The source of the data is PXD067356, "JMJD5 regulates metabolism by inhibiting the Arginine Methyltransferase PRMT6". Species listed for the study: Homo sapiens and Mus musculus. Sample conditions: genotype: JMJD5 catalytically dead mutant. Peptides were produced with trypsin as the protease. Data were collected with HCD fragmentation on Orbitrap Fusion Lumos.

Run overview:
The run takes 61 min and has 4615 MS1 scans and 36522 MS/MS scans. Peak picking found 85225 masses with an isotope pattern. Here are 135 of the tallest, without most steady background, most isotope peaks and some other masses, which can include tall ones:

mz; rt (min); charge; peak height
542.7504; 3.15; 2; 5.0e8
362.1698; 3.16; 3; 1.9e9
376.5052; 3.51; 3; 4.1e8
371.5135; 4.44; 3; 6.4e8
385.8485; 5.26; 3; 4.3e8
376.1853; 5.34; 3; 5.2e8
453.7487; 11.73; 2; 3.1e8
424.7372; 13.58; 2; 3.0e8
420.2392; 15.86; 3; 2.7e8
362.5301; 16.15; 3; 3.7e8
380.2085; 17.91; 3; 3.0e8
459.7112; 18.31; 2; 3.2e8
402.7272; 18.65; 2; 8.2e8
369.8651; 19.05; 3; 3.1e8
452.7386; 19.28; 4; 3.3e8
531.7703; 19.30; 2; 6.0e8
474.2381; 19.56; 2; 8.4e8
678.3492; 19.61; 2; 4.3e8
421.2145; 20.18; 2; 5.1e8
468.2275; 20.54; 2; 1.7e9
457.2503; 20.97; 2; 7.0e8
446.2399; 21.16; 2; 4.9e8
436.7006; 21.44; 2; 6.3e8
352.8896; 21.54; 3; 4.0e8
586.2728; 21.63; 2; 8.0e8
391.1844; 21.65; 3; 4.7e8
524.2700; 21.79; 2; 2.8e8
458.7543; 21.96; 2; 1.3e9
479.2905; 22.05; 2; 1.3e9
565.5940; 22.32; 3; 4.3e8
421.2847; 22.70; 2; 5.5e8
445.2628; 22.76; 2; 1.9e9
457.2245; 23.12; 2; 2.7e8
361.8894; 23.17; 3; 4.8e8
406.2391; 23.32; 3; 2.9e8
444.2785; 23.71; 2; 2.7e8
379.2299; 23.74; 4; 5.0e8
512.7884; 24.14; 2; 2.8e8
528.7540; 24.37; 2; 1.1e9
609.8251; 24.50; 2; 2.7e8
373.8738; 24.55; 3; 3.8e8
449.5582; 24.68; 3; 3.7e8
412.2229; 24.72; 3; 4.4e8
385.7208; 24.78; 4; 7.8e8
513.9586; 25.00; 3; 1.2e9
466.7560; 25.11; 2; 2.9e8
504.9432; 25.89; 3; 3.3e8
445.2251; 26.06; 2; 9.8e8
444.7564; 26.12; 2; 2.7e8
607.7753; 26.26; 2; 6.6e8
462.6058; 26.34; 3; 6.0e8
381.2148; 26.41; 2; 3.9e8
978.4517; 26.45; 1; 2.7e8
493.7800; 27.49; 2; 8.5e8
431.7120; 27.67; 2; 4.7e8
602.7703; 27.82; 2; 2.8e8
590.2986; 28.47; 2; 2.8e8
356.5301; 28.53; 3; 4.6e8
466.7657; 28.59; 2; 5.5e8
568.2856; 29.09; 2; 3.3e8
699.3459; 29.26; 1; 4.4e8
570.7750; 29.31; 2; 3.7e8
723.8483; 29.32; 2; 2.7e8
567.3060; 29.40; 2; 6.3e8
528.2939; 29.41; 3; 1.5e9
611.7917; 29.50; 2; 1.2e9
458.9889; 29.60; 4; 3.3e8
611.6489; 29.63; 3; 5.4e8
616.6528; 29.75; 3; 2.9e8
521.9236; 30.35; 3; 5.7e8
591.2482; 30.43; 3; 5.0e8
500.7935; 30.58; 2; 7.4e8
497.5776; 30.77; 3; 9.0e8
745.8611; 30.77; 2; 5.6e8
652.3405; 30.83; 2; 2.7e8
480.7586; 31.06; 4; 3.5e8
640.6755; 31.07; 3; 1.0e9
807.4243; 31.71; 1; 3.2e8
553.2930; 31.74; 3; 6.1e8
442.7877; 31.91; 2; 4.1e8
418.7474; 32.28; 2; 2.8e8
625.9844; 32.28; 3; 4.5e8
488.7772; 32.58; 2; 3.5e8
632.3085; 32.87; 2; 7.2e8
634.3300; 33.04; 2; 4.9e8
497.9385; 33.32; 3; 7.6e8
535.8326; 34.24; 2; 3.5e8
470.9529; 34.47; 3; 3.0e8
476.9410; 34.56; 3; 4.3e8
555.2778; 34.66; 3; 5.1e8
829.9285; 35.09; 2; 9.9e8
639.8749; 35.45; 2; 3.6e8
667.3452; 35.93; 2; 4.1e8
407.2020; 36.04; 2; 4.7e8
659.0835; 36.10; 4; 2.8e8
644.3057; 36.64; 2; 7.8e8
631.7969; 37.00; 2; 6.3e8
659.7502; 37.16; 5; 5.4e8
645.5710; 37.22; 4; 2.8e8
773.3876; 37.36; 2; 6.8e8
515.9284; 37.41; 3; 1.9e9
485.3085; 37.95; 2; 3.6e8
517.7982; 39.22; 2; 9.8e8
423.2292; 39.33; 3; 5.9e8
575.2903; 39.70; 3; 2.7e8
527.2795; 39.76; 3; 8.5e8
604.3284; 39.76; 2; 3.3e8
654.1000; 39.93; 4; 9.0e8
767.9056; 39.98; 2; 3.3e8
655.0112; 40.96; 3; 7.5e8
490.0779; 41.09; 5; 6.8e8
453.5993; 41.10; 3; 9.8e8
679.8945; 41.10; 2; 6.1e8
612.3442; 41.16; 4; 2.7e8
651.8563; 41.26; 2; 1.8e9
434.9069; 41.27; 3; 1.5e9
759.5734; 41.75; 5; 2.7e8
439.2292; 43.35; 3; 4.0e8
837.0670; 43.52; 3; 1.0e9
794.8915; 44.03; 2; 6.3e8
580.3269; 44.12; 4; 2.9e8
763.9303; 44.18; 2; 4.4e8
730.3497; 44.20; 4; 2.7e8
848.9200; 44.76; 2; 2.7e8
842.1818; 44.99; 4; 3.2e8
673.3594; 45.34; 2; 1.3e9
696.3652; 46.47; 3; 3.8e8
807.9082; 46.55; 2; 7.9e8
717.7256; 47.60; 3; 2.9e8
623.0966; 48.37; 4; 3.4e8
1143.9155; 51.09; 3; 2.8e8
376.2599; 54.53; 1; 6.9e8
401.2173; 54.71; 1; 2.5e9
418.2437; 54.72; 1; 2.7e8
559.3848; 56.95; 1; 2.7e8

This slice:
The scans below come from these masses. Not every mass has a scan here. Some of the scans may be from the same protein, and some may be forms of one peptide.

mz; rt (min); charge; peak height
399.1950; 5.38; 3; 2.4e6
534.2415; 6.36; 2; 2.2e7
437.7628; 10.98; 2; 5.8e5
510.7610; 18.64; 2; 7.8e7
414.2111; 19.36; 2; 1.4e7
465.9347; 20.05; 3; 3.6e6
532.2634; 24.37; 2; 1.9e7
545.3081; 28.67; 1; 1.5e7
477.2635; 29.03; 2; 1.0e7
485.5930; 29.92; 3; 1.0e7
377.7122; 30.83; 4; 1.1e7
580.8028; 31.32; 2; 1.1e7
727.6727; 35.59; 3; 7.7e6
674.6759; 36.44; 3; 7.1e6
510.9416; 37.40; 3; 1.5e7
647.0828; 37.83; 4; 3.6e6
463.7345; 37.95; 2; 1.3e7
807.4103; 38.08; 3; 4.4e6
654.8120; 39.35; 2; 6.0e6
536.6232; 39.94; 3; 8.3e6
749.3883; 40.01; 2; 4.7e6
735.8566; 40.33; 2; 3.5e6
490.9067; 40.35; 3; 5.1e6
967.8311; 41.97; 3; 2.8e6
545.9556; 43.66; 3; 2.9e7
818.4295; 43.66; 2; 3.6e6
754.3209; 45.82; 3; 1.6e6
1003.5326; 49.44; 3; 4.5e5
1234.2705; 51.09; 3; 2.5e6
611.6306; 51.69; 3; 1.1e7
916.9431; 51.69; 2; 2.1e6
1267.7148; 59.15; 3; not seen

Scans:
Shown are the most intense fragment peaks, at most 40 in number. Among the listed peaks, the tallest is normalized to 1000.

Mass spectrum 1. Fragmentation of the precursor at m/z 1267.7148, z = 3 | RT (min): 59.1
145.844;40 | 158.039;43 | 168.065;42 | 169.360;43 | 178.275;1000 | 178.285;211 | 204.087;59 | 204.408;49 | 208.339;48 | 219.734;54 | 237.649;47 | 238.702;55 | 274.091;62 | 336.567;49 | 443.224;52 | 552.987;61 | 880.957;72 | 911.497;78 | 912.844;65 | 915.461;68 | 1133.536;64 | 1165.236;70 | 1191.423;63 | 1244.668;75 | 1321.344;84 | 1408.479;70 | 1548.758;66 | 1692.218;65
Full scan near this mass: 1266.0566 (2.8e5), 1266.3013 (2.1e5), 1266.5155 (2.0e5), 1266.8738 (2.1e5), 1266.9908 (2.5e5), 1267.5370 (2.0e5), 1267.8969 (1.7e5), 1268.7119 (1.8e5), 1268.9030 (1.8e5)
Peaks accounted for: no assignments
Possible identities: unknown

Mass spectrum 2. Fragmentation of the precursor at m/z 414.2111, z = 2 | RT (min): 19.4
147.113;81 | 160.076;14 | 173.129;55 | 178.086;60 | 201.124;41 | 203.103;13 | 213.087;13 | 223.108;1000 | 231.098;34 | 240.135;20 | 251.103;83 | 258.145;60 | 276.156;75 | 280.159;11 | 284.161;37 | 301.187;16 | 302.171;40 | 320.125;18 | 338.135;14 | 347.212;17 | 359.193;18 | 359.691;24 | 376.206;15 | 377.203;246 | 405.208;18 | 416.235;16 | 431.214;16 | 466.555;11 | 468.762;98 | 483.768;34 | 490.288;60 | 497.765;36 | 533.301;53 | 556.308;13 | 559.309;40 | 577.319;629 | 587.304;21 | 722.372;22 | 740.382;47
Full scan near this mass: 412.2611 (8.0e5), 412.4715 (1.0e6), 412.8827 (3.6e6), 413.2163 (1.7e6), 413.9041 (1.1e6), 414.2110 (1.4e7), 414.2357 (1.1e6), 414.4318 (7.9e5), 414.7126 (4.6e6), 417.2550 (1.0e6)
Peaks accounted for: 147.113 (y_1); 173.129 (int(SI-CO)); 201.124 (int(SI)); 203.103 (int(TE-CO)); 213.087 (int(TE-H2O)); 223.108 (a_2); 231.098 (int(TE)); 251.103 (b_2); 258.145 (y_2-H2O); 276.156 (y_2); 280.159 (y_5-H2O(2+)); 284.161 (int(SIT-H2O)); 302.171 (int(SIT)); 320.125 (b_3-H2O); 338.135 (b_3); 359.193 (y_3-H2O); 377.203 (y_3); 405.208 (prec-H2O(2+)); 431.214 (int(SITE)); 490.288 (y_4); 559.309 (y_5-H2O); 577.319 (y_5); 722.372 (y_6-H2O); 740.382 (y_6)
Possible identities:
1. SYSITEK [0.99]
Protein: Ribosomal protein S6 kinase delta-1 (RPS6KC1, Q96S38)

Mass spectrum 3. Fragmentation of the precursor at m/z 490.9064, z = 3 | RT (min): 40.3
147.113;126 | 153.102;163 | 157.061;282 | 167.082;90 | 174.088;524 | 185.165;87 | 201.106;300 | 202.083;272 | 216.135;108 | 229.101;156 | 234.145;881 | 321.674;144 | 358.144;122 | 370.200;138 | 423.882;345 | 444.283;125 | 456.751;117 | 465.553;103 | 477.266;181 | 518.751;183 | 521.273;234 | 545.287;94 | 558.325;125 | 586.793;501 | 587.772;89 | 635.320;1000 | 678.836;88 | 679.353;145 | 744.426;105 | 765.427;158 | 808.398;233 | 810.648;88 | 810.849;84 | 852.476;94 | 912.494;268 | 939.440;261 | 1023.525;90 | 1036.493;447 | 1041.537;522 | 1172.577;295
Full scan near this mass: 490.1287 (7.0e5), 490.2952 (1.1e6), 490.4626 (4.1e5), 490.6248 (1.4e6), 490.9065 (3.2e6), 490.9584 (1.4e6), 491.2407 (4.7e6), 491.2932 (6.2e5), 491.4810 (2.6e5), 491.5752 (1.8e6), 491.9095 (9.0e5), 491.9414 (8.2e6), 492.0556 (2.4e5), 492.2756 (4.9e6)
Peaks accounted for: 147.113 (y_1); 174.088 (a_2); 201.106 (int(PM-CO)); 202.083 (b_2); 216.135 (y_2-H2O); 229.101 (int(PM)); 234.145 (y_2); 358.144 (int(PME)); 423.882 (y_10(3+)); 456.751 (y_7(2+)); 521.273 (y_8(2+)); 586.793 (y_9(2+)); 635.320 (y_10(2+)); 678.836 (y_11(2+)); 765.427 (y_6); 912.494 (y_7); 1023.525 (y_8-H2O); 1041.537 (y_8); 1172.577 (y_9)
Possible identities:
1. NSPMEFFRIDSK [0.99]
Protein: Ribosomal protein S6 kinase delta-1 (RPS6KC1, Q96S38)

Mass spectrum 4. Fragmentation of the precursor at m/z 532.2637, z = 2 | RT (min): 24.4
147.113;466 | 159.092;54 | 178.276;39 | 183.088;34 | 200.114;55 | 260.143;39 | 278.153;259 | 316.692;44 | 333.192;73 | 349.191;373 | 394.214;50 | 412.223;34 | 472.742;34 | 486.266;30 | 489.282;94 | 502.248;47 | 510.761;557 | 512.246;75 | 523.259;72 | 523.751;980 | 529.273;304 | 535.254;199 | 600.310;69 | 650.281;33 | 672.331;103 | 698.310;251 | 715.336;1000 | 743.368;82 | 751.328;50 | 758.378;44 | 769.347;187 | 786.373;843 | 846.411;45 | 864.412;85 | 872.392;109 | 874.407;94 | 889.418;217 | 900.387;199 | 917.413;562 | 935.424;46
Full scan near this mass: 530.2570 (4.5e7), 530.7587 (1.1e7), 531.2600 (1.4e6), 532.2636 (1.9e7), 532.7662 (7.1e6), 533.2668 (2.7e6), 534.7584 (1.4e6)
Peaks accounted for: 147.113 (y_1); 200.114 (b_1); 260.143 (y_2-H2O); 278.153 (y_2); 349.191 (y_3); 512.246 (b_4-NH3); 523.259 (prec-H2O(2+)); 523.751 (prec-NH3(2+)); 529.273 (b_4); 535.254 (y_5); 600.310 (b_5); 650.281 (y_6); 698.310 (b_6-NH3); 715.336 (b_6); 751.328 (y_7); 758.378 (a_7); 769.347 (b_7-NH3); 786.373 (b_7); 864.412 (y_8); 889.418 (a_8); 900.387 (b_8-NH3); 917.413 (b_8)
Possible identities:
1. [Carbamyl]-RLTDADAMK [0.90]
Protein: ATP synthase F(1) complex subunit alpha, mitochondrial (ATP5F1A, P25705)

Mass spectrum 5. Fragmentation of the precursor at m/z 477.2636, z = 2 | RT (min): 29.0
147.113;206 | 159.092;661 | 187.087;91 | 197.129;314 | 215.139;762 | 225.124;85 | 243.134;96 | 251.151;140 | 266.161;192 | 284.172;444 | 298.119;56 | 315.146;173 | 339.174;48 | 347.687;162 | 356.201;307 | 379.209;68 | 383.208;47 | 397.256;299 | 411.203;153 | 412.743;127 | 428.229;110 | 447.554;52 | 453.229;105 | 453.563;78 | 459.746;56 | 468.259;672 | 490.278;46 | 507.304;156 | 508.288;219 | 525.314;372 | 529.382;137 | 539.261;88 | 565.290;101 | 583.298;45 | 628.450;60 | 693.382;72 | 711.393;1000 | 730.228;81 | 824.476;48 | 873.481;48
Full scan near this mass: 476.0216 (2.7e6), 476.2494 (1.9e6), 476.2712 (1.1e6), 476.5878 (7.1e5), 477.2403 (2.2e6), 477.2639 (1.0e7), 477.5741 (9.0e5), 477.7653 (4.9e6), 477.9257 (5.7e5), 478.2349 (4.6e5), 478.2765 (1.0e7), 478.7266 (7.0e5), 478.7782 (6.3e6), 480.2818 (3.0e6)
Peaks accounted for: 147.113 (y_1); 159.092 (immonium W); 215.139 (a_2); 225.124 (b_2-H2O); 243.134 (b_2); 251.151 (int(IH)); 266.161 (y_2-H2O); 284.172 (y_2); 315.146 (int(WQ)); 347.687 (y_5-NH3(2+)); 356.201 (y_5(2+)); 379.209 (int(QIH)); 397.256 (y_3); 411.203 (b_3-H2O); 412.743 (y_6(2+)); 428.229 (int(LWQ)); 468.259 (prec-H2O(2+)); 507.304 (y_4-H2O); 508.288 (y_4-NH3); 525.314 (y_4); 539.261 (b_4-H2O); 565.290 (int(WQIH)); 711.393 (y_5); 824.476 (y_6)
Possible identities:
1. ELWQIHK [0.99]
Protein: Ribosomal protein S6 kinase delta-1 (RPS6KC1, Q96S38)

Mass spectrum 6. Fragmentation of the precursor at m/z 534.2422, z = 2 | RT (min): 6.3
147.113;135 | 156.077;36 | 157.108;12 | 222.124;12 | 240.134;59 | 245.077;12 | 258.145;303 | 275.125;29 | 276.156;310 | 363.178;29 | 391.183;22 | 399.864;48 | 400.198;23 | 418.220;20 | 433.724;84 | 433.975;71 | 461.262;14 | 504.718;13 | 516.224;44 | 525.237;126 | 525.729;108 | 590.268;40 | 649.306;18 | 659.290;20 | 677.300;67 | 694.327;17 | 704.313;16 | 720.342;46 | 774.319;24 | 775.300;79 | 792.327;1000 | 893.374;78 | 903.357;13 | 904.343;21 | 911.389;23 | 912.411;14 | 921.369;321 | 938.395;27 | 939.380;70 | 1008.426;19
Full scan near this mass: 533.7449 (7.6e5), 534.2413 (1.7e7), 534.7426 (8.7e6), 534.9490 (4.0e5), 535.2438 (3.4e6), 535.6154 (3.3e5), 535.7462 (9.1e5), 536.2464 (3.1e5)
Peaks accounted for: 147.113 (y_1); 245.077 (int(DE)); 258.145 (y_2-H2O); 276.156 (y_2); 391.183 (y_3); 418.220 (b_3); 516.224 (b_4-NH3); 525.237 (prec-H2O(2+)); 525.729 (prec-NH3(2+)); 590.268 (b_5); 649.306 (a_6); 659.290 (b_6-H2O); 677.300 (b_6); 774.319 (b_7-H2O); 775.300 (b_7-NH3); 792.327 (b_7); 893.374 (a_8); 903.357 (b_8-H2O); 904.343 (b_8-NH3); 921.369 (b_8)
Possible identities:
1. RFNDGSDEK [0.99]
Protein: ATP synthase F(1) complex subunit alpha, mitochondrial (ATP5F1A, P25705)

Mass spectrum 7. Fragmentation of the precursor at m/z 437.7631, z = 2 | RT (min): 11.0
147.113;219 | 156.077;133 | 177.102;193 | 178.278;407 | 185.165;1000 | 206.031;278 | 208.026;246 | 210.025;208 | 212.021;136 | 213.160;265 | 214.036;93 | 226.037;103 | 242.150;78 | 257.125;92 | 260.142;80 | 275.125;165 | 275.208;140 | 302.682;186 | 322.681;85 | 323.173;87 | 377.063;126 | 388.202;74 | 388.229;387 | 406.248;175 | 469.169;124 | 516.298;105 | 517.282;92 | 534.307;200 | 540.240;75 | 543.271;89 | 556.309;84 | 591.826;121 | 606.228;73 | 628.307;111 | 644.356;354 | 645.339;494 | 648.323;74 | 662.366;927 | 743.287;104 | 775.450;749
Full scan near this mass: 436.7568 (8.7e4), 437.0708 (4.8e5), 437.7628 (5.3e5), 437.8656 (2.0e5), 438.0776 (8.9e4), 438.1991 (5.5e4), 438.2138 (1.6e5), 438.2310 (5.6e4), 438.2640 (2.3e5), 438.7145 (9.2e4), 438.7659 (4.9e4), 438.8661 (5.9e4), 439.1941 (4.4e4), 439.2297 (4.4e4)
Peaks accounted for: 147.113 (y_1); 185.165 (a_2); 213.160 (b_2); 242.150 (int(LQ)); 257.125 (int(QQ)); 260.142 (int(MK)); 275.208 (y_2); 323.173 (y_5-NH3(2+)); 388.202 (int(QMK)); 388.229 (y_6(2+)); 406.248 (y_3); 516.298 (y_4-H2O); 517.282 (y_4-NH3); 534.307 (y_4); 645.339 (y_5-NH3); 662.366 (y_5); 775.450 (y_6)
Possible identities:
1. VLQQMKK [0.99]
Protein: Afadin- and alpha-actinin-binding protein (SSX2IP, Q9Y2D8)

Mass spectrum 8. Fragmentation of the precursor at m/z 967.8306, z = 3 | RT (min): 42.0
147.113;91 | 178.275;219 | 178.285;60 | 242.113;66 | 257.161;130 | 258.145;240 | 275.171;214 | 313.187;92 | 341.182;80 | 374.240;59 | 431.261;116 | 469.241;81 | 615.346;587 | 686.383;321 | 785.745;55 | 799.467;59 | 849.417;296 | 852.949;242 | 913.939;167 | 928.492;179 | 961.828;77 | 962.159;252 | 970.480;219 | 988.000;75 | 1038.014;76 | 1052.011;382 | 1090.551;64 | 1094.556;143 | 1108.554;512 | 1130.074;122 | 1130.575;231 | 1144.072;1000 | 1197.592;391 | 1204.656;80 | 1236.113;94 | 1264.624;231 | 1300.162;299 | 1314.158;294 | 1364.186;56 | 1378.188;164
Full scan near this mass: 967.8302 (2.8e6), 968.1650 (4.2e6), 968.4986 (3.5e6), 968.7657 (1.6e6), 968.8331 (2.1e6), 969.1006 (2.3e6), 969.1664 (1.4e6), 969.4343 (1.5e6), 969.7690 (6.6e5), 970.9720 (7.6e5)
Peaks accounted for: 147.113 (y_1); 242.113 (int(PSG)); 257.161 (y_2-H2O); 258.145 (y_2-NH3); 275.171 (y_2); 341.182 (int(PSGV)); 374.240 (y_3); 431.261 (y_4); 469.241 (int(PSGVQ)); 615.346 (y_6); 686.383 (y_7); 799.467 (y_8); 849.417 (b_16(2+)); 852.949 (y_16(2+)); 913.939 (b_17(2+)); 928.492 (b_8); 961.828 (prec-H2O(3+)); 962.159 (prec-NH3(3+)); 970.480 (b_18(2+)); 1052.011 (b_19(2+)); 1108.554 (b_20(2+)); 1144.072 (b_21(2+)); 1197.592 (b_11); 1204.656 (y_11); 1236.113 (b_23(2+)); 1264.624 (b_24(2+)); 1314.158 (b_25(2+)); 1378.188 (b_26(2+))
Possible identities:
1. [Acetyl]-MLGRETVVPGDAARSDEIYIAPSGVQK [0.90]
Protein: Isoform 2 of Methylthioribulose-1-phosphate dehydratase (APIP, Q96GX9-3)

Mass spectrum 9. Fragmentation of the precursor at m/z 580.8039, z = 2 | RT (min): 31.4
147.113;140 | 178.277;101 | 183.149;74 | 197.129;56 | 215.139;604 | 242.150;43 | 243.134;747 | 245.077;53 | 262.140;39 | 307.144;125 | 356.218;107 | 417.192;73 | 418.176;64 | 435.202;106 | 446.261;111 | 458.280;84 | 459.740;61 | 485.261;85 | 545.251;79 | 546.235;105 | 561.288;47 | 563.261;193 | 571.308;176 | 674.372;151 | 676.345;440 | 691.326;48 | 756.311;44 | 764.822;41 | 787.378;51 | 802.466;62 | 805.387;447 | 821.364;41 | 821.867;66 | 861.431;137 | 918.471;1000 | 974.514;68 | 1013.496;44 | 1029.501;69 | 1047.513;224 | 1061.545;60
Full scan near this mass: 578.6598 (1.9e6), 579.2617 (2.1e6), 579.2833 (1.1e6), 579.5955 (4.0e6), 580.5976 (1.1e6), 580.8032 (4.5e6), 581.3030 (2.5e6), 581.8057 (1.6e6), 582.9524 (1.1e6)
Peaks accounted for: 147.113 (y_1); 215.139 (a_2); 242.150 (int(IQ)); 243.134 (b_2); 307.144 (y_2); 356.218 (b_3); 417.192 (y_3-H2O); 418.176 (y_3-NH3); 435.202 (y_3); 459.740 (y_7(2+)); 485.261 (b_4); 545.251 (y_4-H2O); 546.235 (y_4-NH3); 563.261 (y_4); 676.345 (y_5); 787.378 (y_6-H2O); 805.387 (y_6); 918.471 (y_7); 1029.501 (y_8-H2O); 1047.513 (y_8)
Possible identities:
1. LELEIQQC[Carbamidomethyl]K [0.99]
Protein: Afadin- and alpha-actinin-binding protein (SSX2IP, Q9Y2D8)
Likely interfering peptide: VSLGLDENVSK/2 at m/z 580.81, with 691.326 (y_6); 861.431 (y_8); 974.514 (y_9); 1061.545 (y_10)

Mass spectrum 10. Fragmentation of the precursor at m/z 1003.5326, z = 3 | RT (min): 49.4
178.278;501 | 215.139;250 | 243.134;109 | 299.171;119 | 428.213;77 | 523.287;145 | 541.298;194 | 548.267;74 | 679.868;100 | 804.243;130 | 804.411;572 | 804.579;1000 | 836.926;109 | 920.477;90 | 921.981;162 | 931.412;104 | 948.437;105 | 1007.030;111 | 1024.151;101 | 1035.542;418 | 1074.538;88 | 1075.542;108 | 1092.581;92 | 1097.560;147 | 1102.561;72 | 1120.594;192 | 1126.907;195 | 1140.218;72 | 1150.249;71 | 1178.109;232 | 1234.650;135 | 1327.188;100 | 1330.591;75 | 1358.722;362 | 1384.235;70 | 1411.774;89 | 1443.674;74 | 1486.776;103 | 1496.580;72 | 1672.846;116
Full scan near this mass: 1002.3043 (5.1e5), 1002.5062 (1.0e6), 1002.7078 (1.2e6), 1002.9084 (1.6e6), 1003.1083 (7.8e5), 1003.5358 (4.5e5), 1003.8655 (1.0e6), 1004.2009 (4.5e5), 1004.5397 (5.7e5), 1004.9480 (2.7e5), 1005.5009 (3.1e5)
Peaks accounted for: 215.139 (a_2); 243.134 (b_2); 299.171 (int(INA)); 523.287 (b_5-H2O); 541.298 (b_5); 679.868 (y_13(2+)); 836.926 (y_17(2+)); 920.477 (y_9); 921.981 (y_19(2+)); 1007.030 (y_21(2+)); 1035.542 (y_22(2+)); 1120.594 (y_24(2+)); 1178.109 (y_25(2+)); 1234.650 (y_26(2+)); 1327.188 (y_28(2+)); 1358.722 (y_13); 1486.776 (y_15); 1672.846 (y_17)
Possible identities:
1. EIINAIDGIGGLGIGEGAPEIVTGSRDGTVK [0.90]
Protein: Dynein axonemal assembly factor 10 (DNAAF10, Q96MX6)

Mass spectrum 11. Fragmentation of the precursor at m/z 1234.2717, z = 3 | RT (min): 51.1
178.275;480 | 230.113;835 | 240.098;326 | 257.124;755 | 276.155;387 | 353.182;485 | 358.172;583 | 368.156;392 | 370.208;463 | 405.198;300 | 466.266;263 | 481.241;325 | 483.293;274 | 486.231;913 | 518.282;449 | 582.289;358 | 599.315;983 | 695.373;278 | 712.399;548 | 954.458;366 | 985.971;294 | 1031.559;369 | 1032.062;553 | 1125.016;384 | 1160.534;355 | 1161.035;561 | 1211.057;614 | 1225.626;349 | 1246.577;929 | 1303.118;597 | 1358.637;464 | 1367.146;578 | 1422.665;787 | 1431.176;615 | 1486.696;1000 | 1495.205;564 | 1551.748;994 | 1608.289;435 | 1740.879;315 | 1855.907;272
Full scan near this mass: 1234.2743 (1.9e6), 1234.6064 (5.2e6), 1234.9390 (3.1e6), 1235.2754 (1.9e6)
Peaks accounted for: 230.113 (b_2); 257.124 (int(QQ)); 276.155 (y_2); 358.172 (b_3); 370.208 (int(QQL)); 405.198 (y_3); 483.293 (int(QQLL)); 486.231 (b_4); 518.282 (y_4); 582.289 (b_5-NH3); 599.315 (b_5); 695.373 (b_6-NH3); 712.399 (b_6); 954.458 (y_7); 985.971 (y_16(2+)); 1125.016 (y_18(2+)); 1160.534 (y_19(2+)); 1161.035 (y_19(2+)+i); 1211.057 (y_20(2+)); 1246.577 (y_21(2+)); 1303.118 (y_22(2+)); 1358.637 (y_23-NH3(2+)); 1367.146 (y_23(2+)); 1422.665 (y_24-NH3(2+)); 1431.176 (y_24(2+)); 1486.696 (y_25-NH3(2+)); 1495.205 (y_25(2+)); 1551.748 (y_26(2+)); 1608.289 (y_27(2+)); 1740.879 (y_14); 1855.907 (y_15)
Possible identities:
1. TQQQLLQQQLATAYDDDTTSLLRDC[Carbamidomethyl]YLLEEK [0.99]
Protein: Afadin- and alpha-actinin-binding protein (SSX2IP, Q9Y2D8)

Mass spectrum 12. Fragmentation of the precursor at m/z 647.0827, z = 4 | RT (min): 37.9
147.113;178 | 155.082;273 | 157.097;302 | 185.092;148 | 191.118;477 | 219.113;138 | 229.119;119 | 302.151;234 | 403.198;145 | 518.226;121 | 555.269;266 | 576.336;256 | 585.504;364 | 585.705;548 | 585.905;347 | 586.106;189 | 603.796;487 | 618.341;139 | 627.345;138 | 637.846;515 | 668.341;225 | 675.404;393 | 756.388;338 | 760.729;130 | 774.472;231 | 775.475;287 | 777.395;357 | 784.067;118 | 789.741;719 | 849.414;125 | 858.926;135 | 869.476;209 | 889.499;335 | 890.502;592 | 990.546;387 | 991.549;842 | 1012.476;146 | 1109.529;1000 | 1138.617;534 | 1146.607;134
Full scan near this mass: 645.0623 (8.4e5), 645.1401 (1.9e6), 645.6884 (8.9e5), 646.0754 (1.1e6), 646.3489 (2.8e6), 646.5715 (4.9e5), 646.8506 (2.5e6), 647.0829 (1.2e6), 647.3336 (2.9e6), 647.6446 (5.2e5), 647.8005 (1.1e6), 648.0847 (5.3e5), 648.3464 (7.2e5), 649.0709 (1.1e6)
Peaks accounted for: 147.113 (y_1); 191.118 (a_2); 219.113 (b_2); 627.345 (y_5); 756.388 (y_6); 760.729 (y_19(3+)); 777.395 (b_14(2+)); 789.741 (y_20(3+)); 858.926 (b_15(2+)); 869.476 (y_7)
Possible identities:
1. AFSGQSQHLRVLNDYLEETHLK [0.90]
Protein: Ras GTPase-activating-like protein IQGAP3 (IQGAP3, Q86VI3)
Likely interfering peptide: GPFTDVVTTNLK/2 at m/z 646.35, with 155.082 (b_2); 302.151 (b_3); 403.198 (b_4); 518.226 (b_5); 576.336 (y_5); 675.404 (y_6); 774.472 (y_7); 889.499 (y_8); 990.546 (y_9)

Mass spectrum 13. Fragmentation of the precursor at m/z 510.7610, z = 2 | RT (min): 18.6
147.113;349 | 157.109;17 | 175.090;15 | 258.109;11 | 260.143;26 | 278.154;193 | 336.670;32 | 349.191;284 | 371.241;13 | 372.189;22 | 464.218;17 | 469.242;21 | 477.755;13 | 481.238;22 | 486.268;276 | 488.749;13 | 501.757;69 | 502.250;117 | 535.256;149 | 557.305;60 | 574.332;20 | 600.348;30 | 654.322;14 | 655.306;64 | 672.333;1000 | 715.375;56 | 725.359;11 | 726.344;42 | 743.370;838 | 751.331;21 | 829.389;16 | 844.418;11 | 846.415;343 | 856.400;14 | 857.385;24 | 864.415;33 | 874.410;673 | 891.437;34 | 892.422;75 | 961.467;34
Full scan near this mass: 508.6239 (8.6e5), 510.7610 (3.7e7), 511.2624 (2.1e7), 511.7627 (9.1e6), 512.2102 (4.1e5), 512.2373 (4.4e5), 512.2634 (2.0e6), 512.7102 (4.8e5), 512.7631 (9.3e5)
Compared with scan 4, this peptide measures about 43.01 Da lighter. Recurring here: scan 4's y_1, y_2, y_3, y_5, y_7 and y_8. Moved by the same mass: scan 4's b_4 to 486.268, b_5 to 557.305, b_6 to 672.333, b_7 to 743.370, b_8 to 874.410.
Peaks accounted for: 147.113 (y_1); 258.109 (int(ADA)); 260.143 (y_2-H2O); 278.154 (y_2); 336.670 (b_6(2+)); 349.191 (y_3); 371.241 (b_3); 372.189 (b_7(2+)); 464.218 (y_4); 469.242 (b_4-NH3); 486.268 (b_4); 501.757 (prec-H2O(2+)); 502.250 (prec-NH3(2+)); 535.256 (y_5); 557.305 (b_5); 654.322 (b_6-H2O); 655.306 (b_6-NH3); 672.333 (b_6); 715.375 (a_7); 725.359 (b_7-H2O); 726.344 (b_7-NH3); 743.370 (b_7); 751.331 (y_7); 846.415 (a_8); 856.400 (b_8-H2O); 857.385 (b_8-NH3); 864.415 (y_8); 874.410 (b_8)
Possible identities:
1. RLTDADAMK [0.99]
Protein: ATP synthase F(1) complex subunit alpha, mitochondrial (ATP5F1A, P25705)

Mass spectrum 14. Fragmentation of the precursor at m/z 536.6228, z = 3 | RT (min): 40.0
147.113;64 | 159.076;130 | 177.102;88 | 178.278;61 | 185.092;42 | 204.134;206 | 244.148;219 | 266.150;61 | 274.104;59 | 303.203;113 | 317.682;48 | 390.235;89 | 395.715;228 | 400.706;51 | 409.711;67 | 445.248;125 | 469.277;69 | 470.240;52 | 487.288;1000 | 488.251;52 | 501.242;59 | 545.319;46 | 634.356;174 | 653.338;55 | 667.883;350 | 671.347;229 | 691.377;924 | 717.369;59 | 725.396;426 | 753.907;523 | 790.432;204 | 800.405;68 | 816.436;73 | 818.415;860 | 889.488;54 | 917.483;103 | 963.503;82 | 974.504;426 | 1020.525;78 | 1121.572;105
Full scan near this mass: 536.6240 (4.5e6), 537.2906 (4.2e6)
Peaks accounted for: 147.113 (y_1); 159.076 (b_2); 185.092 (int(PS)); 204.134 (y_2); 244.148 (y_5(2+)); 274.104 (b_3); 303.203 (y_3); 317.682 (y_6(2+)); 390.235 (y_4); 400.706 (b_8-H2O(2+)); 409.711 (b_8(2+)); 469.277 (y_5-H2O); 487.288 (y_5); 501.242 (b_5); 634.356 (y_6); 653.338 (b_13(2+)); 667.883 (y_13(2+)); 671.347 (b_7); 691.377 (y_7); 725.396 (y_14(2+)); 753.907 (y_15(2+)); 800.405 (b_8-H2O); 818.415 (b_8); 889.488 (a_9); 917.483 (b_9); 974.504 (b_10); 1121.572 (b_11)
Possible identities:
1. TGDARIGFVGFPSVGK [0.99]
Protein: Developmentally-regulated GTP-binding protein 1 (DRG1, Q9Y295)

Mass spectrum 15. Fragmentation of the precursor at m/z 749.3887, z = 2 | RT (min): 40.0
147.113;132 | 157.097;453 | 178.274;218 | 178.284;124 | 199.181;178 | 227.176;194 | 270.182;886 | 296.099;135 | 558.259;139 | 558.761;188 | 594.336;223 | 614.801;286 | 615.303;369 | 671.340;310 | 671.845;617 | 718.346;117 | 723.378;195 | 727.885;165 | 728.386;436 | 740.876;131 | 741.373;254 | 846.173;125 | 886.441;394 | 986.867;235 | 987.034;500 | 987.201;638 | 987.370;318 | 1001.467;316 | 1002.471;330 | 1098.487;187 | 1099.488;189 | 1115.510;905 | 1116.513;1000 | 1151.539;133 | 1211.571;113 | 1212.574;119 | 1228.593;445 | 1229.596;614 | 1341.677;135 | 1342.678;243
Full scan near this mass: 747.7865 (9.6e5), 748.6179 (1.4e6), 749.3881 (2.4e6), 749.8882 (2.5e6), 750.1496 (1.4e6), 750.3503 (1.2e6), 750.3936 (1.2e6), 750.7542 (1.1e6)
Peaks accounted for: 147.113 (y_1); 157.097 (b_1); 199.181 (int(LL-CO)); 227.176 (int(LL)); 270.182 (b_2); 558.259 (y_8(2+)); 558.761 (y_8(2+)+i); 594.336 (y_4); 614.801 (y_9(2+)); 615.303 (y_9(2+)+i); 671.340 (y_10(2+)); 723.378 (y_5); 740.876 (prec-NH3(2+)); 886.441 (y_6); 1001.467 (y_7); 1002.471 (y_7+i); 1098.487 (y_8-NH3); 1099.488 (y_8-NH3+i); 1115.510 (y_8); 1116.513 (y_8+i); 1211.571 (y_9-NH3); 1212.574 (y_9-NH3+i); 1228.593 (y_9); 1229.596 (y_9+i); 1341.677 (y_10)
Possible identities:
1. [Carbamyl]-ILLNDYEYRQK [0.85]
Protein: Afadin- and alpha-actinin-binding protein (SSX2IP, Q9Y2D8)

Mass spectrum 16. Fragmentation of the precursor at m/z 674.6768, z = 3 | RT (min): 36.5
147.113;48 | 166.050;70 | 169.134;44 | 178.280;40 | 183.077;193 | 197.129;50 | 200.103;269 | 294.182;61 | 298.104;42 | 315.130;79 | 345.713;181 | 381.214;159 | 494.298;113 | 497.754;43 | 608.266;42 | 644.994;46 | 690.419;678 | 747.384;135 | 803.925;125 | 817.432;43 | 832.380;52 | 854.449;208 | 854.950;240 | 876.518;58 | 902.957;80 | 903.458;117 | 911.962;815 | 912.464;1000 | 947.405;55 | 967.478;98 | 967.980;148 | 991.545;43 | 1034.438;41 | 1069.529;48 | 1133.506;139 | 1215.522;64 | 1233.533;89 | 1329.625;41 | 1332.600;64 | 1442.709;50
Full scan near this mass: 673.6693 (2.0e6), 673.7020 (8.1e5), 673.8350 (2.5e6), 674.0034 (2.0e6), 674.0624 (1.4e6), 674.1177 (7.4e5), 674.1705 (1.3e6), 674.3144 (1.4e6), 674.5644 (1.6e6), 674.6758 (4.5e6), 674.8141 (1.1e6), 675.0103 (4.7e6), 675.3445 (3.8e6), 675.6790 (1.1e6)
Peaks accounted for: 147.113 (y_1); 169.134 (int(VP-CO)); 183.077 (b_2-NH3); 197.129 (int(VP)); 200.103 (b_2); 294.182 (y_2); 298.104 (b_3-NH3); 315.130 (b_3); 345.713 (y_6(2+)); 381.214 (y_3); 494.298 (y_4); 608.266 (b_12-H2O(2+)); 690.419 (y_6); 747.384 (y_14(2+)); 803.925 (y_15(2+)); 854.449 (y_16(2+)); 854.950 (y_16(2+)+i); 876.518 (y_8); 902.957 (y_17-H2O(2+)); 903.458 (y_17-NH3(2+)); 911.962 (y_17(2+)); 912.464 (y_17(2+)+i); 967.478 (y_18-NH3(2+)); 967.980 (y_18-NH3(2+)+i); 991.545 (y_9); 1215.522 (b_12-H2O); 1233.533 (b_12); 1332.600 (b_13)
Possible identities:
1. AQDTISRGSDDSVPVISFK [0.99]
Protein: Ribosomal protein S6 kinase delta-1 (RPS6KC1, Q96S38)

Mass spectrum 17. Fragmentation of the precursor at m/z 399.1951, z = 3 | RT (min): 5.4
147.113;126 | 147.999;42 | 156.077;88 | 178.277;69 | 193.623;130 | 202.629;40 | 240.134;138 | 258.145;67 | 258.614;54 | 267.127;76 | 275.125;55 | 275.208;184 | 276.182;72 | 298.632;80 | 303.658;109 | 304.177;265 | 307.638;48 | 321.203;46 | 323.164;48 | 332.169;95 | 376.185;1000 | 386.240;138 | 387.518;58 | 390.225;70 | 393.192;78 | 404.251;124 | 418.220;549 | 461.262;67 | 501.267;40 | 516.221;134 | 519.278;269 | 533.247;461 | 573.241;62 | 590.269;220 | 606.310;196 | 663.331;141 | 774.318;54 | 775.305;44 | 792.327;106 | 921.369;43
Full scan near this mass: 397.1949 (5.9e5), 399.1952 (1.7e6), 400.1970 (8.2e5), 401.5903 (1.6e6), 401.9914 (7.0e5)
Compared with scan 6, the neutral mass is about 128.09 Da heavier. The peaks in common include that scan's b_3, b_5, b_7, b_8 and y_1. Shifted by that mass: that scan's y_2 to 404.251 (y_3 here), y_3 to 519.278 (y_4 here).
Peaks accounted for: 147.113 (y_1); 193.623 (y_3-H2O(2+)); 202.629 (y_3(2+)); 240.134 (int(EK-H2O)); 258.145 (int(EK)); 258.614 (b_4-NH3(2+)); 267.127 (b_4(2+)); 275.208 (y_2); 276.182 (a_2); 303.658 (y_5(2+)); 304.177 (b_2); 323.164 (y_6-H2O(2+)); 332.169 (y_6(2+)); 386.240 (y_3-H2O); 390.225 (a_3); 393.192 (prec-H2O(3+)); 404.251 (y_3); 418.220 (b_3); 501.267 (y_4-H2O); 516.221 (b_4-NH3); 519.278 (y_4); 533.247 (b_4); 573.241 (b_5-NH3); 590.269 (b_5); 606.310 (y_5); 663.331 (y_6); 774.318 (b_7-H2O); 775.305 (b_7-NH3); 792.327 (b_7); 921.369 (b_8)
Possible identities:
1. RFNDGSDEKK [0.99]
Protein: ATP synthase F(1) complex subunit alpha, mitochondrial (ATP5F1A, P25705)

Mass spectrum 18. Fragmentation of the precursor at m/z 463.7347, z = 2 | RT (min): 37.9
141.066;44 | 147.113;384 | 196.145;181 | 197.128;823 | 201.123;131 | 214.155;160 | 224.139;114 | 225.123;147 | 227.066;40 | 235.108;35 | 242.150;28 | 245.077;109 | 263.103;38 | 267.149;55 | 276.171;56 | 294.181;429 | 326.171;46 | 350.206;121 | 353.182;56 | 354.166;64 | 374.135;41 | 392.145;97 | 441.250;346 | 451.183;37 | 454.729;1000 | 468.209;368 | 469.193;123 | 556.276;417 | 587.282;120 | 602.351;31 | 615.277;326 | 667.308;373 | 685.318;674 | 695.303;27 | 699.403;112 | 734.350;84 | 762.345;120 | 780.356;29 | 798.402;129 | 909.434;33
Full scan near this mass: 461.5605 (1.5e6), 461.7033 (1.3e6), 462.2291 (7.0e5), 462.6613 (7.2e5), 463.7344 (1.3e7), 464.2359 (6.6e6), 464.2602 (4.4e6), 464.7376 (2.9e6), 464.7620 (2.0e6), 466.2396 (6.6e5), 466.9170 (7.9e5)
Peaks accounted for: 147.113 (y_1); 214.155 (a_2); 224.139 (b_2-H2O); 225.123 (b_2-NH3); 227.066 (int(ED-H2O)); 235.108 (int(DF-CO)); 242.150 (b_2); 245.077 (int(ED)); 263.103 (int(DF)); 276.171 (y_2-H2O); 294.181 (y_2); 353.182 (b_3-H2O); 354.166 (b_3-NH3); 374.135 (int(EDF-H2O)); 392.145 (int(EDF)); 441.250 (y_3); 454.729 (prec-H2O(2+)); 468.209 (b_4-H2O); 469.193 (b_4-NH3); 556.276 (y_4); 615.277 (b_5-H2O); 667.308 (y_5-H2O); 685.318 (y_5); 762.345 (b_6-H2O); 780.356 (b_6); 798.402 (y_6)
Possible identities:
1. QLEDFFK [0.99]
Protein: Ribosomal protein S6 kinase delta-1 (RPS6KC1, Q96S38)

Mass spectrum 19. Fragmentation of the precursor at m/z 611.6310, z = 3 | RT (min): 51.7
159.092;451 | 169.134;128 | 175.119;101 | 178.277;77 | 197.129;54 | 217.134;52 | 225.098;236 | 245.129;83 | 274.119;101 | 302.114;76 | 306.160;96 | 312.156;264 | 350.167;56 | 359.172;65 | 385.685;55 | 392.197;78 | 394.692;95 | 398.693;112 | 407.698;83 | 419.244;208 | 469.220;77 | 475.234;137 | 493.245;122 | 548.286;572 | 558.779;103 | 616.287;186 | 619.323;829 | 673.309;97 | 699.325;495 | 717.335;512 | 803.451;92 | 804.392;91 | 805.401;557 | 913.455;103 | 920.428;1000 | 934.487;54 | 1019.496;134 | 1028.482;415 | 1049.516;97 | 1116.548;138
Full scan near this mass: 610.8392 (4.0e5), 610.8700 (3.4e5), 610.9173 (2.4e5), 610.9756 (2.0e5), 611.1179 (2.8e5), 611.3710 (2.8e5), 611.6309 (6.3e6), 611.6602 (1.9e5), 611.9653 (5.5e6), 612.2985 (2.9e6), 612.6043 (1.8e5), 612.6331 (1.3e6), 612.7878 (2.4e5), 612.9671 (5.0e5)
Peaks accounted for: 159.092 (immonium W); 169.134 (int(PV-CO)); 175.119 (y_1); 197.129 (int(PV)); 217.134 (int(PF-CO)); 225.098 (b_2); 245.129 (int(PF)); 274.119 (int(DW-CO)); 302.114 (int(DW)); 306.160 (y_2); 312.156 (int(PVD)); 350.167 (b_6-H2O(2+)); 359.172 (b_6(2+)); 392.197 (int(PFF)); 394.692 (y_6-NH3(2+)); 398.693 (b_7-H2O(2+)); 407.698 (b_7(2+)); 419.244 (y_3); 469.220 (b_4); 493.245 (int(PFFT)); 548.286 (y_4); 558.779 (y_9(2+)); 616.287 (b_5); 619.323 (y_5); 699.325 (b_6-H2O); 717.335 (b_6); 805.401 (y_6); 913.455 (b_8); 920.428 (y_7); 1019.496 (y_8); 1028.482 (b_9); 1116.548 (y_9)
Possible identities:
1. SHPFFTPVDWAELMR [0.99]
Protein: Ribosomal protein S6 kinase delta-1 (RPS6KC1, Q96S38)

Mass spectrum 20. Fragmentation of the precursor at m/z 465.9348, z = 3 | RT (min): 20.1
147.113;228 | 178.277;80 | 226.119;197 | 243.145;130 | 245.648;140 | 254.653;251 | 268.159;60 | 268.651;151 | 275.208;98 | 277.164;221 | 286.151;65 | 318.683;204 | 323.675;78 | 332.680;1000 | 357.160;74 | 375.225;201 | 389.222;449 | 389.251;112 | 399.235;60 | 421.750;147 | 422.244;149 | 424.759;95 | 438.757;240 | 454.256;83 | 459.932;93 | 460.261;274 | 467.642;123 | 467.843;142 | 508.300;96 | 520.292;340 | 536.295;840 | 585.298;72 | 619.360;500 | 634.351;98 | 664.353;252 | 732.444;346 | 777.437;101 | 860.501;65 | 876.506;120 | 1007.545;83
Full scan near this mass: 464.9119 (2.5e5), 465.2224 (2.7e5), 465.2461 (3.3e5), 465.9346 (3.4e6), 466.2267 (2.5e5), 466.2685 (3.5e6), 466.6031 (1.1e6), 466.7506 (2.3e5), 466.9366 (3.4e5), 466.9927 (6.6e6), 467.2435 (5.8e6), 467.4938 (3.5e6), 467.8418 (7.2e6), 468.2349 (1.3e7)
Peaks accounted for: 147.113 (y_1); 243.145 (int(NK)); 268.651 (b_4(2+)); 275.208 (y_2); 286.151 (b_2); 323.675 (b_5-H2O(2+)); 332.680 (b_5(2+)); 389.222 (b_6(2+)); 389.251 (y_3); 399.235 (b_3); 422.244 (y_7-NH3(2+)); 438.757 (b_7(2+)); 459.932 (prec-H2O(3+)); 460.261 (prec-NH3(3+)); 508.300 (a_4); 520.292 (y_4); 536.295 (b_4); 619.360 (y_5); 664.353 (b_5); 732.444 (y_6); 777.437 (b_6); 860.501 (y_7); 876.506 (b_7); 1007.545 (b_8)
Possible identities:
1. ERLHQLVMNKK [0.98]
Protein: Afadin- and alpha-actinin-binding protein (SSX2IP, Q9Y2D8)

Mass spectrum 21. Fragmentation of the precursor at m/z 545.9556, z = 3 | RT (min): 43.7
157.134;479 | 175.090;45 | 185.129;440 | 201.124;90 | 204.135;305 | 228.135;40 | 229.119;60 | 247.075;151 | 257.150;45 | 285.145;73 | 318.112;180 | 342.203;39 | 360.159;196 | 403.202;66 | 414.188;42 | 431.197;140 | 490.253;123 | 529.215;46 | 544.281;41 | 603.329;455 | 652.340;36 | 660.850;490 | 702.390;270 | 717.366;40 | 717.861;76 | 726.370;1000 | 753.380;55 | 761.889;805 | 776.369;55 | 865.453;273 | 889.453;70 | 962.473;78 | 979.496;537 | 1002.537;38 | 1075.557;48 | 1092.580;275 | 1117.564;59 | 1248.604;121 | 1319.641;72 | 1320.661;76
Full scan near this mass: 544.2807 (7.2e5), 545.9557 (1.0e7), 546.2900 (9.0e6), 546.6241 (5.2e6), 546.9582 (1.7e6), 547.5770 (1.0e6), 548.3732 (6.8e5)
Peaks accounted for: 157.134 (a_2); 185.129 (b_2); 201.124 (int(DI-CO)); 204.135 (y_2); 228.135 (int(LN)); 229.119 (int(DI)); 247.075 (int(MD)); 318.112 (int(AMD)); 342.203 (int(DIL)); 360.159 (int(MDI)); 403.202 (a_4); 431.197 (b_4); 490.253 (y_9(2+)); 544.281 (b_5); 652.340 (y_12-NH3(2+)); 660.850 (y_12(2+)); 702.390 (y_7); 717.366 (y_13-H2O(2+)); 717.861 (y_13-NH3(2+)); 726.370 (y_13(2+)); 753.380 (y_14-NH3(2+)); 761.889 (y_14(2+)); 865.453 (y_8); 962.473 (y_9-NH3); 979.496 (y_9); 1075.557 (y_10-NH3); 1092.580 (y_10)
Possible identities:
1. IAMDILNYVGRADGK [0.99]
Protein: Afadin- and alpha-actinin-binding protein (SSX2IP, Q9Y2D8)

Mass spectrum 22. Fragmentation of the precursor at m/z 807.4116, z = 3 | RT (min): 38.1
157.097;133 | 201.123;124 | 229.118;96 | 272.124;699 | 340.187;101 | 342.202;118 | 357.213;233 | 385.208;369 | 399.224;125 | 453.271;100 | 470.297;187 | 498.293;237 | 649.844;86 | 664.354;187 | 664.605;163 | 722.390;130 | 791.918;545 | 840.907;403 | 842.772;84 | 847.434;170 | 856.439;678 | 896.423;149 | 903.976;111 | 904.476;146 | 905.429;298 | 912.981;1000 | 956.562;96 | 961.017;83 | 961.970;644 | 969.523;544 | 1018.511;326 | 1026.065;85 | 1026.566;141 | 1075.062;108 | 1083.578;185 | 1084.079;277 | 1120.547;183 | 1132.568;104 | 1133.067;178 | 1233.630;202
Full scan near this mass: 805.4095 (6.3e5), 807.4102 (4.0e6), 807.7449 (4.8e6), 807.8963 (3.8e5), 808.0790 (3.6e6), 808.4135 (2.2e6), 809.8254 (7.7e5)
Peaks accounted for: 157.097 (b_2); 201.123 (int(DL-CO)); 229.118 (int(DL)); 272.124 (b_3); 342.202 (int(DLL)); 357.213 (a_4); 385.208 (b_4); 399.224 (int(LEGV)); 470.297 (a_5); 498.293 (b_5); 649.844 (y_12-H3PO4(2+)); 791.918 (y_15-H3PO4(2+)); 840.907 (y_15(2+)); 856.439 (y_16-H3PO4(2+)); 896.423 (y_16-H2O(2+)); 905.429 (y_16(2+)); 912.981 (y_17-H3PO4(2+)); 956.562 (y_8); 961.970 (y_17(2+)); 969.523 (y_18-H3PO4(2+)); 1018.511 (y_18(2+)); 1026.065 (y_19-H3PO4(2+)); 1026.566 (y_19-H3PO4(2+)+i); 1075.062 (y_19(2+)); 1083.578 (y_20-H3PO4(2+)); 1084.079 (y_20-H3PO4(2+)+i); 1132.568 (y_20(2+)); 1133.067 (y_20(2+)+i)
Possible identities:
1. GVDLLLEGVQGESS[Phospho]PTRREAVK [0.55]
2. GVDLLLEGVQGES[Phospho]SPTRREAVK [0.20]
Protein: Ribosomal protein S6 kinase delta-1 (RPS6KC1, Q96S38), if the peptide is right

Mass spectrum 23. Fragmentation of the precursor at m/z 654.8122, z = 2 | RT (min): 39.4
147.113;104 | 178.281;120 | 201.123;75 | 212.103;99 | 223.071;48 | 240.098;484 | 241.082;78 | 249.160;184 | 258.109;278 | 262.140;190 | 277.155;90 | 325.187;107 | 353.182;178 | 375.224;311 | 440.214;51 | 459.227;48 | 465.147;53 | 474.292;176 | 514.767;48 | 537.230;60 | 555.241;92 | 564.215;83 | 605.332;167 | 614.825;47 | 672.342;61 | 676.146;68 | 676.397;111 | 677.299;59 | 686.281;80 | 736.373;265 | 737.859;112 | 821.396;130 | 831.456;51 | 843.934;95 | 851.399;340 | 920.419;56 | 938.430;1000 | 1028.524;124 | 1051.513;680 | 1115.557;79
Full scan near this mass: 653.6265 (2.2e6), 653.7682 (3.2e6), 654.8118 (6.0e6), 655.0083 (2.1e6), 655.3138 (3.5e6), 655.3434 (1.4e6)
Peaks accounted for: 147.113 (y_1); 201.123 (int(LS)); 240.098 (b_2-H2O); 241.082 (b_2-NH3); 258.109 (b_2); 262.140 (y_2); 353.182 (b_3-H2O); 375.224 (y_3); 440.214 (b_4-H2O); 459.227 (int(MVLD)); 465.147 (int(SDMM)); 474.292 (y_4); 555.241 (b_5-H2O); 605.332 (y_5); 686.281 (b_6-H2O); 736.373 (y_6); 851.399 (y_7); 920.419 (y_8-H2O); 938.430 (y_8); 1051.513 (y_9)
Possible identities:
1. EQLSDMMVLDK [0.99]
Protein: Ras GTPase-activating-like protein IQGAP3 (IQGAP3, Q86VI3)

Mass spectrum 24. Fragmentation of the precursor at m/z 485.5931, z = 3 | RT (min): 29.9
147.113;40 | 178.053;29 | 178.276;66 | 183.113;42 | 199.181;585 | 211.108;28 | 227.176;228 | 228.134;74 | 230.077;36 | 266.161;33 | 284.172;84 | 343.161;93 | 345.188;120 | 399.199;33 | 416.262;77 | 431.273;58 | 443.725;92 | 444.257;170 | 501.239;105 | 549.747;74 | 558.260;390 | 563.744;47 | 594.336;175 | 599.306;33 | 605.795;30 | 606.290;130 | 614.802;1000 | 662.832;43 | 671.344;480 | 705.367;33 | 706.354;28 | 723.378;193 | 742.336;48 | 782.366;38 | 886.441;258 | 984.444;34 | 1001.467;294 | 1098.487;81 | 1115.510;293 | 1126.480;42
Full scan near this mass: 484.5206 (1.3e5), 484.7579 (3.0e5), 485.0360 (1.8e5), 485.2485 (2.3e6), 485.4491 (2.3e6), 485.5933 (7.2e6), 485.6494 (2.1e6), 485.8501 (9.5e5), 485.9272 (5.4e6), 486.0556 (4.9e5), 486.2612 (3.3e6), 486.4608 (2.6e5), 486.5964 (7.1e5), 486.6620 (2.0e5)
Compared with scan 15, the neutral mass is about 43.01 Da lighter. Shared peaks include that scan's y_4, y_5, y_6, y_7, y_8, y_8(2+), y_9(2+) and y_10(2+). Shifted by that mass: scan 15's b_2 to 227.176.
Peaks accounted for: 147.113 (y_1); 199.181 (a_2); 227.176 (b_2); 228.134 (int(LN)); 230.077 (int(ND)); 343.161 (int(LND)); 431.273 (y_3); 443.725 (y_6(2+)); 501.239 (y_7(2+)); 549.747 (y_8-NH3(2+)); 558.260 (y_8(2+)); 594.336 (y_4); 605.795 (y_9-H2O(2+)); 606.290 (y_9-NH3(2+)); 614.802 (y_9(2+)); 662.832 (y_10-NH3(2+)); 671.344 (y_10(2+)); 705.367 (y_5-H2O); 706.354 (y_5-NH3); 723.378 (y_5); 886.441 (y_6); 984.444 (y_7-NH3); 1001.467 (y_7); 1098.487 (y_8-NH3); 1115.510 (y_8)
Possible identities:
1. ILLNDYEYRQK [0.99]
Protein: Afadin- and alpha-actinin-binding protein (SSX2IP, Q9Y2D8)
Likely interfering peptide: RSTVFGTLHVAHSSSLDEVDHK/5 at m/z 485.25, with 284.172 (y_2); 345.188 (b_3); 399.199 (y_3); 444.257 (b_4); 742.336 (y_6)

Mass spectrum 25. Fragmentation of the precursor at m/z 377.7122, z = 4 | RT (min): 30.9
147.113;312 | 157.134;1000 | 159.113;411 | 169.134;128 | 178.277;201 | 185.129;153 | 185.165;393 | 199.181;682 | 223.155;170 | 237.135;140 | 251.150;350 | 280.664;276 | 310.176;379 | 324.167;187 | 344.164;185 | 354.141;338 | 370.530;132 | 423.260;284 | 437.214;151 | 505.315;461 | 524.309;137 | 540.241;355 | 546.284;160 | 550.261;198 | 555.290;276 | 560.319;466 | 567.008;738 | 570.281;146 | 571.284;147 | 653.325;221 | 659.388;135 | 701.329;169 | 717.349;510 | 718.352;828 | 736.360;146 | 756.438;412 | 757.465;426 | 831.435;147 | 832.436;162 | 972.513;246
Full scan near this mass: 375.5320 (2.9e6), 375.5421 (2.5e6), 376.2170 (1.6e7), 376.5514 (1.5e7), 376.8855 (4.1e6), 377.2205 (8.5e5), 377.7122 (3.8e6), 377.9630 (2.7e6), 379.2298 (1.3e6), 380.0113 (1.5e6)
Peaks accounted for: 147.113 (y_1); 185.165 (a_2); 280.664 (y_4(2+)); 310.176 (y_2); 324.167 (int(SVH)); 354.141 (int(HTD)); 370.530 (y_9(3+)); 423.260 (y_3); 546.284 (y_9-H2O(2+)); 555.290 (y_9(2+)); 560.319 (y_4); 659.388 (y_5); 756.438 (y_6); 831.435 (b_8-H2O); 972.513 (y_8)
Possible identities:
1. VLSVHTDPVHLYK [0.99]
Protein: Ras GTPase-activating-like protein IQGAP3 (IQGAP3, Q86VI3)

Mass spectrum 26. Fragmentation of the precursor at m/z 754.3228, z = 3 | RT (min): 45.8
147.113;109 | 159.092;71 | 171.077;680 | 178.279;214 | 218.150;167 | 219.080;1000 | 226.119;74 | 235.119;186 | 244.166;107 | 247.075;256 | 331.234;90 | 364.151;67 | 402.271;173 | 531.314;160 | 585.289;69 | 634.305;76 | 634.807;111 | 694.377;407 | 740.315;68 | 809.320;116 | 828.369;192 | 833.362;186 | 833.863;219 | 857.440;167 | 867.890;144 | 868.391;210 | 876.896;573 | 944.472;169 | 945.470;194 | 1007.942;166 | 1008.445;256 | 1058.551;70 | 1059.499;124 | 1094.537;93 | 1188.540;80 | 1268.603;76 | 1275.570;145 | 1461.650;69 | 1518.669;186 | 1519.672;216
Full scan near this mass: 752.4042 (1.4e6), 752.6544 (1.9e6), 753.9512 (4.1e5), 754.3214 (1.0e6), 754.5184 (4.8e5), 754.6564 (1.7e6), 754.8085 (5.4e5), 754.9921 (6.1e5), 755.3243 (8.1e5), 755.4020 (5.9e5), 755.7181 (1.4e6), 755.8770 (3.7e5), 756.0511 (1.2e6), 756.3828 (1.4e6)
Peaks accounted for: 147.113 (y_1); 159.092 (immonium W); 218.150 (y_2); 219.080 (a_2); 235.119 (int(PH)); 247.075 (b_2); 331.234 (y_3); 364.151 (int(YEA)); 402.271 (y_4); 531.314 (y_5); 694.377 (y_6); 828.369 (y_14(2+)); 857.440 (y_7); 867.890 (y_15-H2O(2+)); 868.391 (y_15-NH3(2+)); 876.896 (y_15(2+)); 944.472 (y_8); 945.470 (y_8+i); 1007.942 (y_17(2+)); 1008.445 (y_17(2+)+i); 1059.499 (y_9); 1188.540 (y_10); 1275.570 (y_11); 1461.650 (y_12); 1518.669 (y_13); 1519.672 (y_13+i)
Possible identities:
1. DMFDPHGWSEDSYYEALAK [0.99]
Protein: SAP30-binding protein (SAP30BP, Q9UHR5)

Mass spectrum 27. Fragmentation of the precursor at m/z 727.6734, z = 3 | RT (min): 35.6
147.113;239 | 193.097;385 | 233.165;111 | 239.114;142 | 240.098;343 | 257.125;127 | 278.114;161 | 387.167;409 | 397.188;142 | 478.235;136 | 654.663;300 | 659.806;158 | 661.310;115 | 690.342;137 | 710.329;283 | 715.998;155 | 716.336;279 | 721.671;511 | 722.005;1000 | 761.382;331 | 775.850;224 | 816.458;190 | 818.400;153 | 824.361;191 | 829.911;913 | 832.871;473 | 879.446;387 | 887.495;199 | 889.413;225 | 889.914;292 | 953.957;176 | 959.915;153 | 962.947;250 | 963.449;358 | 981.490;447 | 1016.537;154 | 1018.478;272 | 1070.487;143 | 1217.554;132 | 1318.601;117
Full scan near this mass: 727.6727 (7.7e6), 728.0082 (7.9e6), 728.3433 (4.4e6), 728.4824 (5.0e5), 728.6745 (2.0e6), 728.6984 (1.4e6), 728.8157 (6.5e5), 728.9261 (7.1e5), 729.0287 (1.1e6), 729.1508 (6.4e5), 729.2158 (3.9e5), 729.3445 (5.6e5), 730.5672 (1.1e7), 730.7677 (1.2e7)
Peaks accounted for: 147.113 (y_1); 239.114 (b_2-H2O); 240.098 (b_2-NH3); 257.125 (b_2); 387.167 (b_3-NH3); 478.235 (y_8(2+)); 659.806 (y_11(2+)); 690.342 (y_6); 710.329 (y_12(2+)); 721.671 (prec-H2O(3+)); 722.005 (prec-H2O(3+)+i); 775.850 (y_13(2+)); 818.400 (y_7); 824.361 (y_14-NH3(2+)); 832.871 (y_14(2+)); 889.413 (y_15(2+)); 889.914 (y_15(2+)+i); 959.915 (b_16-NH3(2+)); 962.947 (y_16(2+)); 963.449 (y_16(2+)+i); 1070.487 (y_9); 1217.554 (y_10); 1318.601 (y_11)
Possible identities:
1. QQFLNMTTFDHQNSENVK [0.99]
Protein: Afadin- and alpha-actinin-binding protein (SSX2IP, Q9Y2D8)
Likely interfering peptide: GYGFVHFETQEAAERAIEK/3 at m/z 728.02, with 278.114 (b_3); 661.310 (b_6); 816.458 (y_7); 887.495 (y_8); 1016.537 (y_9)

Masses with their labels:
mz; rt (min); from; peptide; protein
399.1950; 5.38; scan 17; RFNDGSDEKK; ATP5F1A
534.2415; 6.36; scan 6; RFNDGSDEK; ATP5F1A
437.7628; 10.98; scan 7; VLQQMKK; SSX2IP
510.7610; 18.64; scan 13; RLTDADAMK; ATP5F1A
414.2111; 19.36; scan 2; SYSITEK; RPS6KC1
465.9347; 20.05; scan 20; ERLHQLVMNKK; SSX2IP
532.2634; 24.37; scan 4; [Carbamyl]-RLTDADAMK; ATP5F1A
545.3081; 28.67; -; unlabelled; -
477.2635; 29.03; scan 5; ELWQIHK; RPS6KC1
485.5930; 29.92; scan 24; ILLNDYEYRQK; SSX2IP
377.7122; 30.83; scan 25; VLSVHTDPVHLYK; IQGAP3
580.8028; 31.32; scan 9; LELEIQQC[Carbamidomethyl]K; SSX2IP
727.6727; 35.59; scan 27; QQFLNMTTFDHQNSENVK; SSX2IP
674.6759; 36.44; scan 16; AQDTISRGSDDSVPVISFK; RPS6KC1
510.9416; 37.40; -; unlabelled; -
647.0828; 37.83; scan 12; AFSGQSQHLRVLNDYLEETHLK; IQGAP3
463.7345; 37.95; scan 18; QLEDFFK; RPS6KC1
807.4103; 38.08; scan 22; GVDLLLEGVQGESS[Phospho]PTRREAVK (uncertain); RPS6KC1, if the peptide is right
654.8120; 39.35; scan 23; EQLSDMMVLDK; IQGAP3
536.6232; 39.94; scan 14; TGDARIGFVGFPSVGK; DRG1
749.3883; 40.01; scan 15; [Carbamyl]-ILLNDYEYRQK; SSX2IP
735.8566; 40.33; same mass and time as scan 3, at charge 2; NSPMEFFRIDSK; RPS6KC1
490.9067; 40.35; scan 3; NSPMEFFRIDSK; RPS6KC1
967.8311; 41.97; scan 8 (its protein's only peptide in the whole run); [Acetyl]-MLGRETVVPGDAARSDEIYIAPSGVQK; APIP (rests on one peptide)
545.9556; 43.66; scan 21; IAMDILNYVGRADGK; SSX2IP
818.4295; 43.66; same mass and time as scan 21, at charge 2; IAMDILNYVGRADGK; SSX2IP
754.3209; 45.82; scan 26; DMFDPHGWSEDSYYEALAK; SAP30BP
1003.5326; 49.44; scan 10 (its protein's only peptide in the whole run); EIINAIDGIGGLGIGEGAPEIVTGSRDGTVK; DNAAF10 (rests on one peptide)
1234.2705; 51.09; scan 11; TQQQLLQQQLATAYDDDTTSLLRDC[Carbamidomethyl]YLLEEK; SSX2IP
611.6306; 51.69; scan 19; SHPFFTPVDWAELMR; RPS6KC1
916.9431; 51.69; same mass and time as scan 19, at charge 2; SHPFFTPVDWAELMR; RPS6KC1
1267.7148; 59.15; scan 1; unlabelled; -

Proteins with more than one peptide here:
- Scans 2, 3, 5, 16, 18 and 19: 6 peptides of Ribosomal protein S6 kinase delta-1 (RPS6KC1, Q96S38). These scans cover residues 63-69, 120-126, 595-606, 656-674, 760-766 and 1052-1066 of its 1066 residues. Scan 22 may belong here too.
- Scans 4, 6, 13 and 17: 3 peptides of ATP synthase F(1) complex subunit alpha, mitochondrial (ATP5F1A, P25705). These scans cover residues 231-240 and 262-270 of its 553 residues.
- Scans 7, 9, 11, 15, 20, 21, 24 and 27: 7 peptides of Afadin- and alpha-actinin-binding protein (SSX2IP, Q9Y2D8). These scans cover residues 210-220, 224-238, 258-268, 280-286, 386-394, 399-429 and 477-494 of its 614 residues.
- Scans 12, 23 and 25: 3 peptides of Ras GTPase-activating-like protein IQGAP3 (IQGAP3, Q86VI3). These scans cover residues 928-938, 1068-1080 and 1224-1245 of its 1631 residues.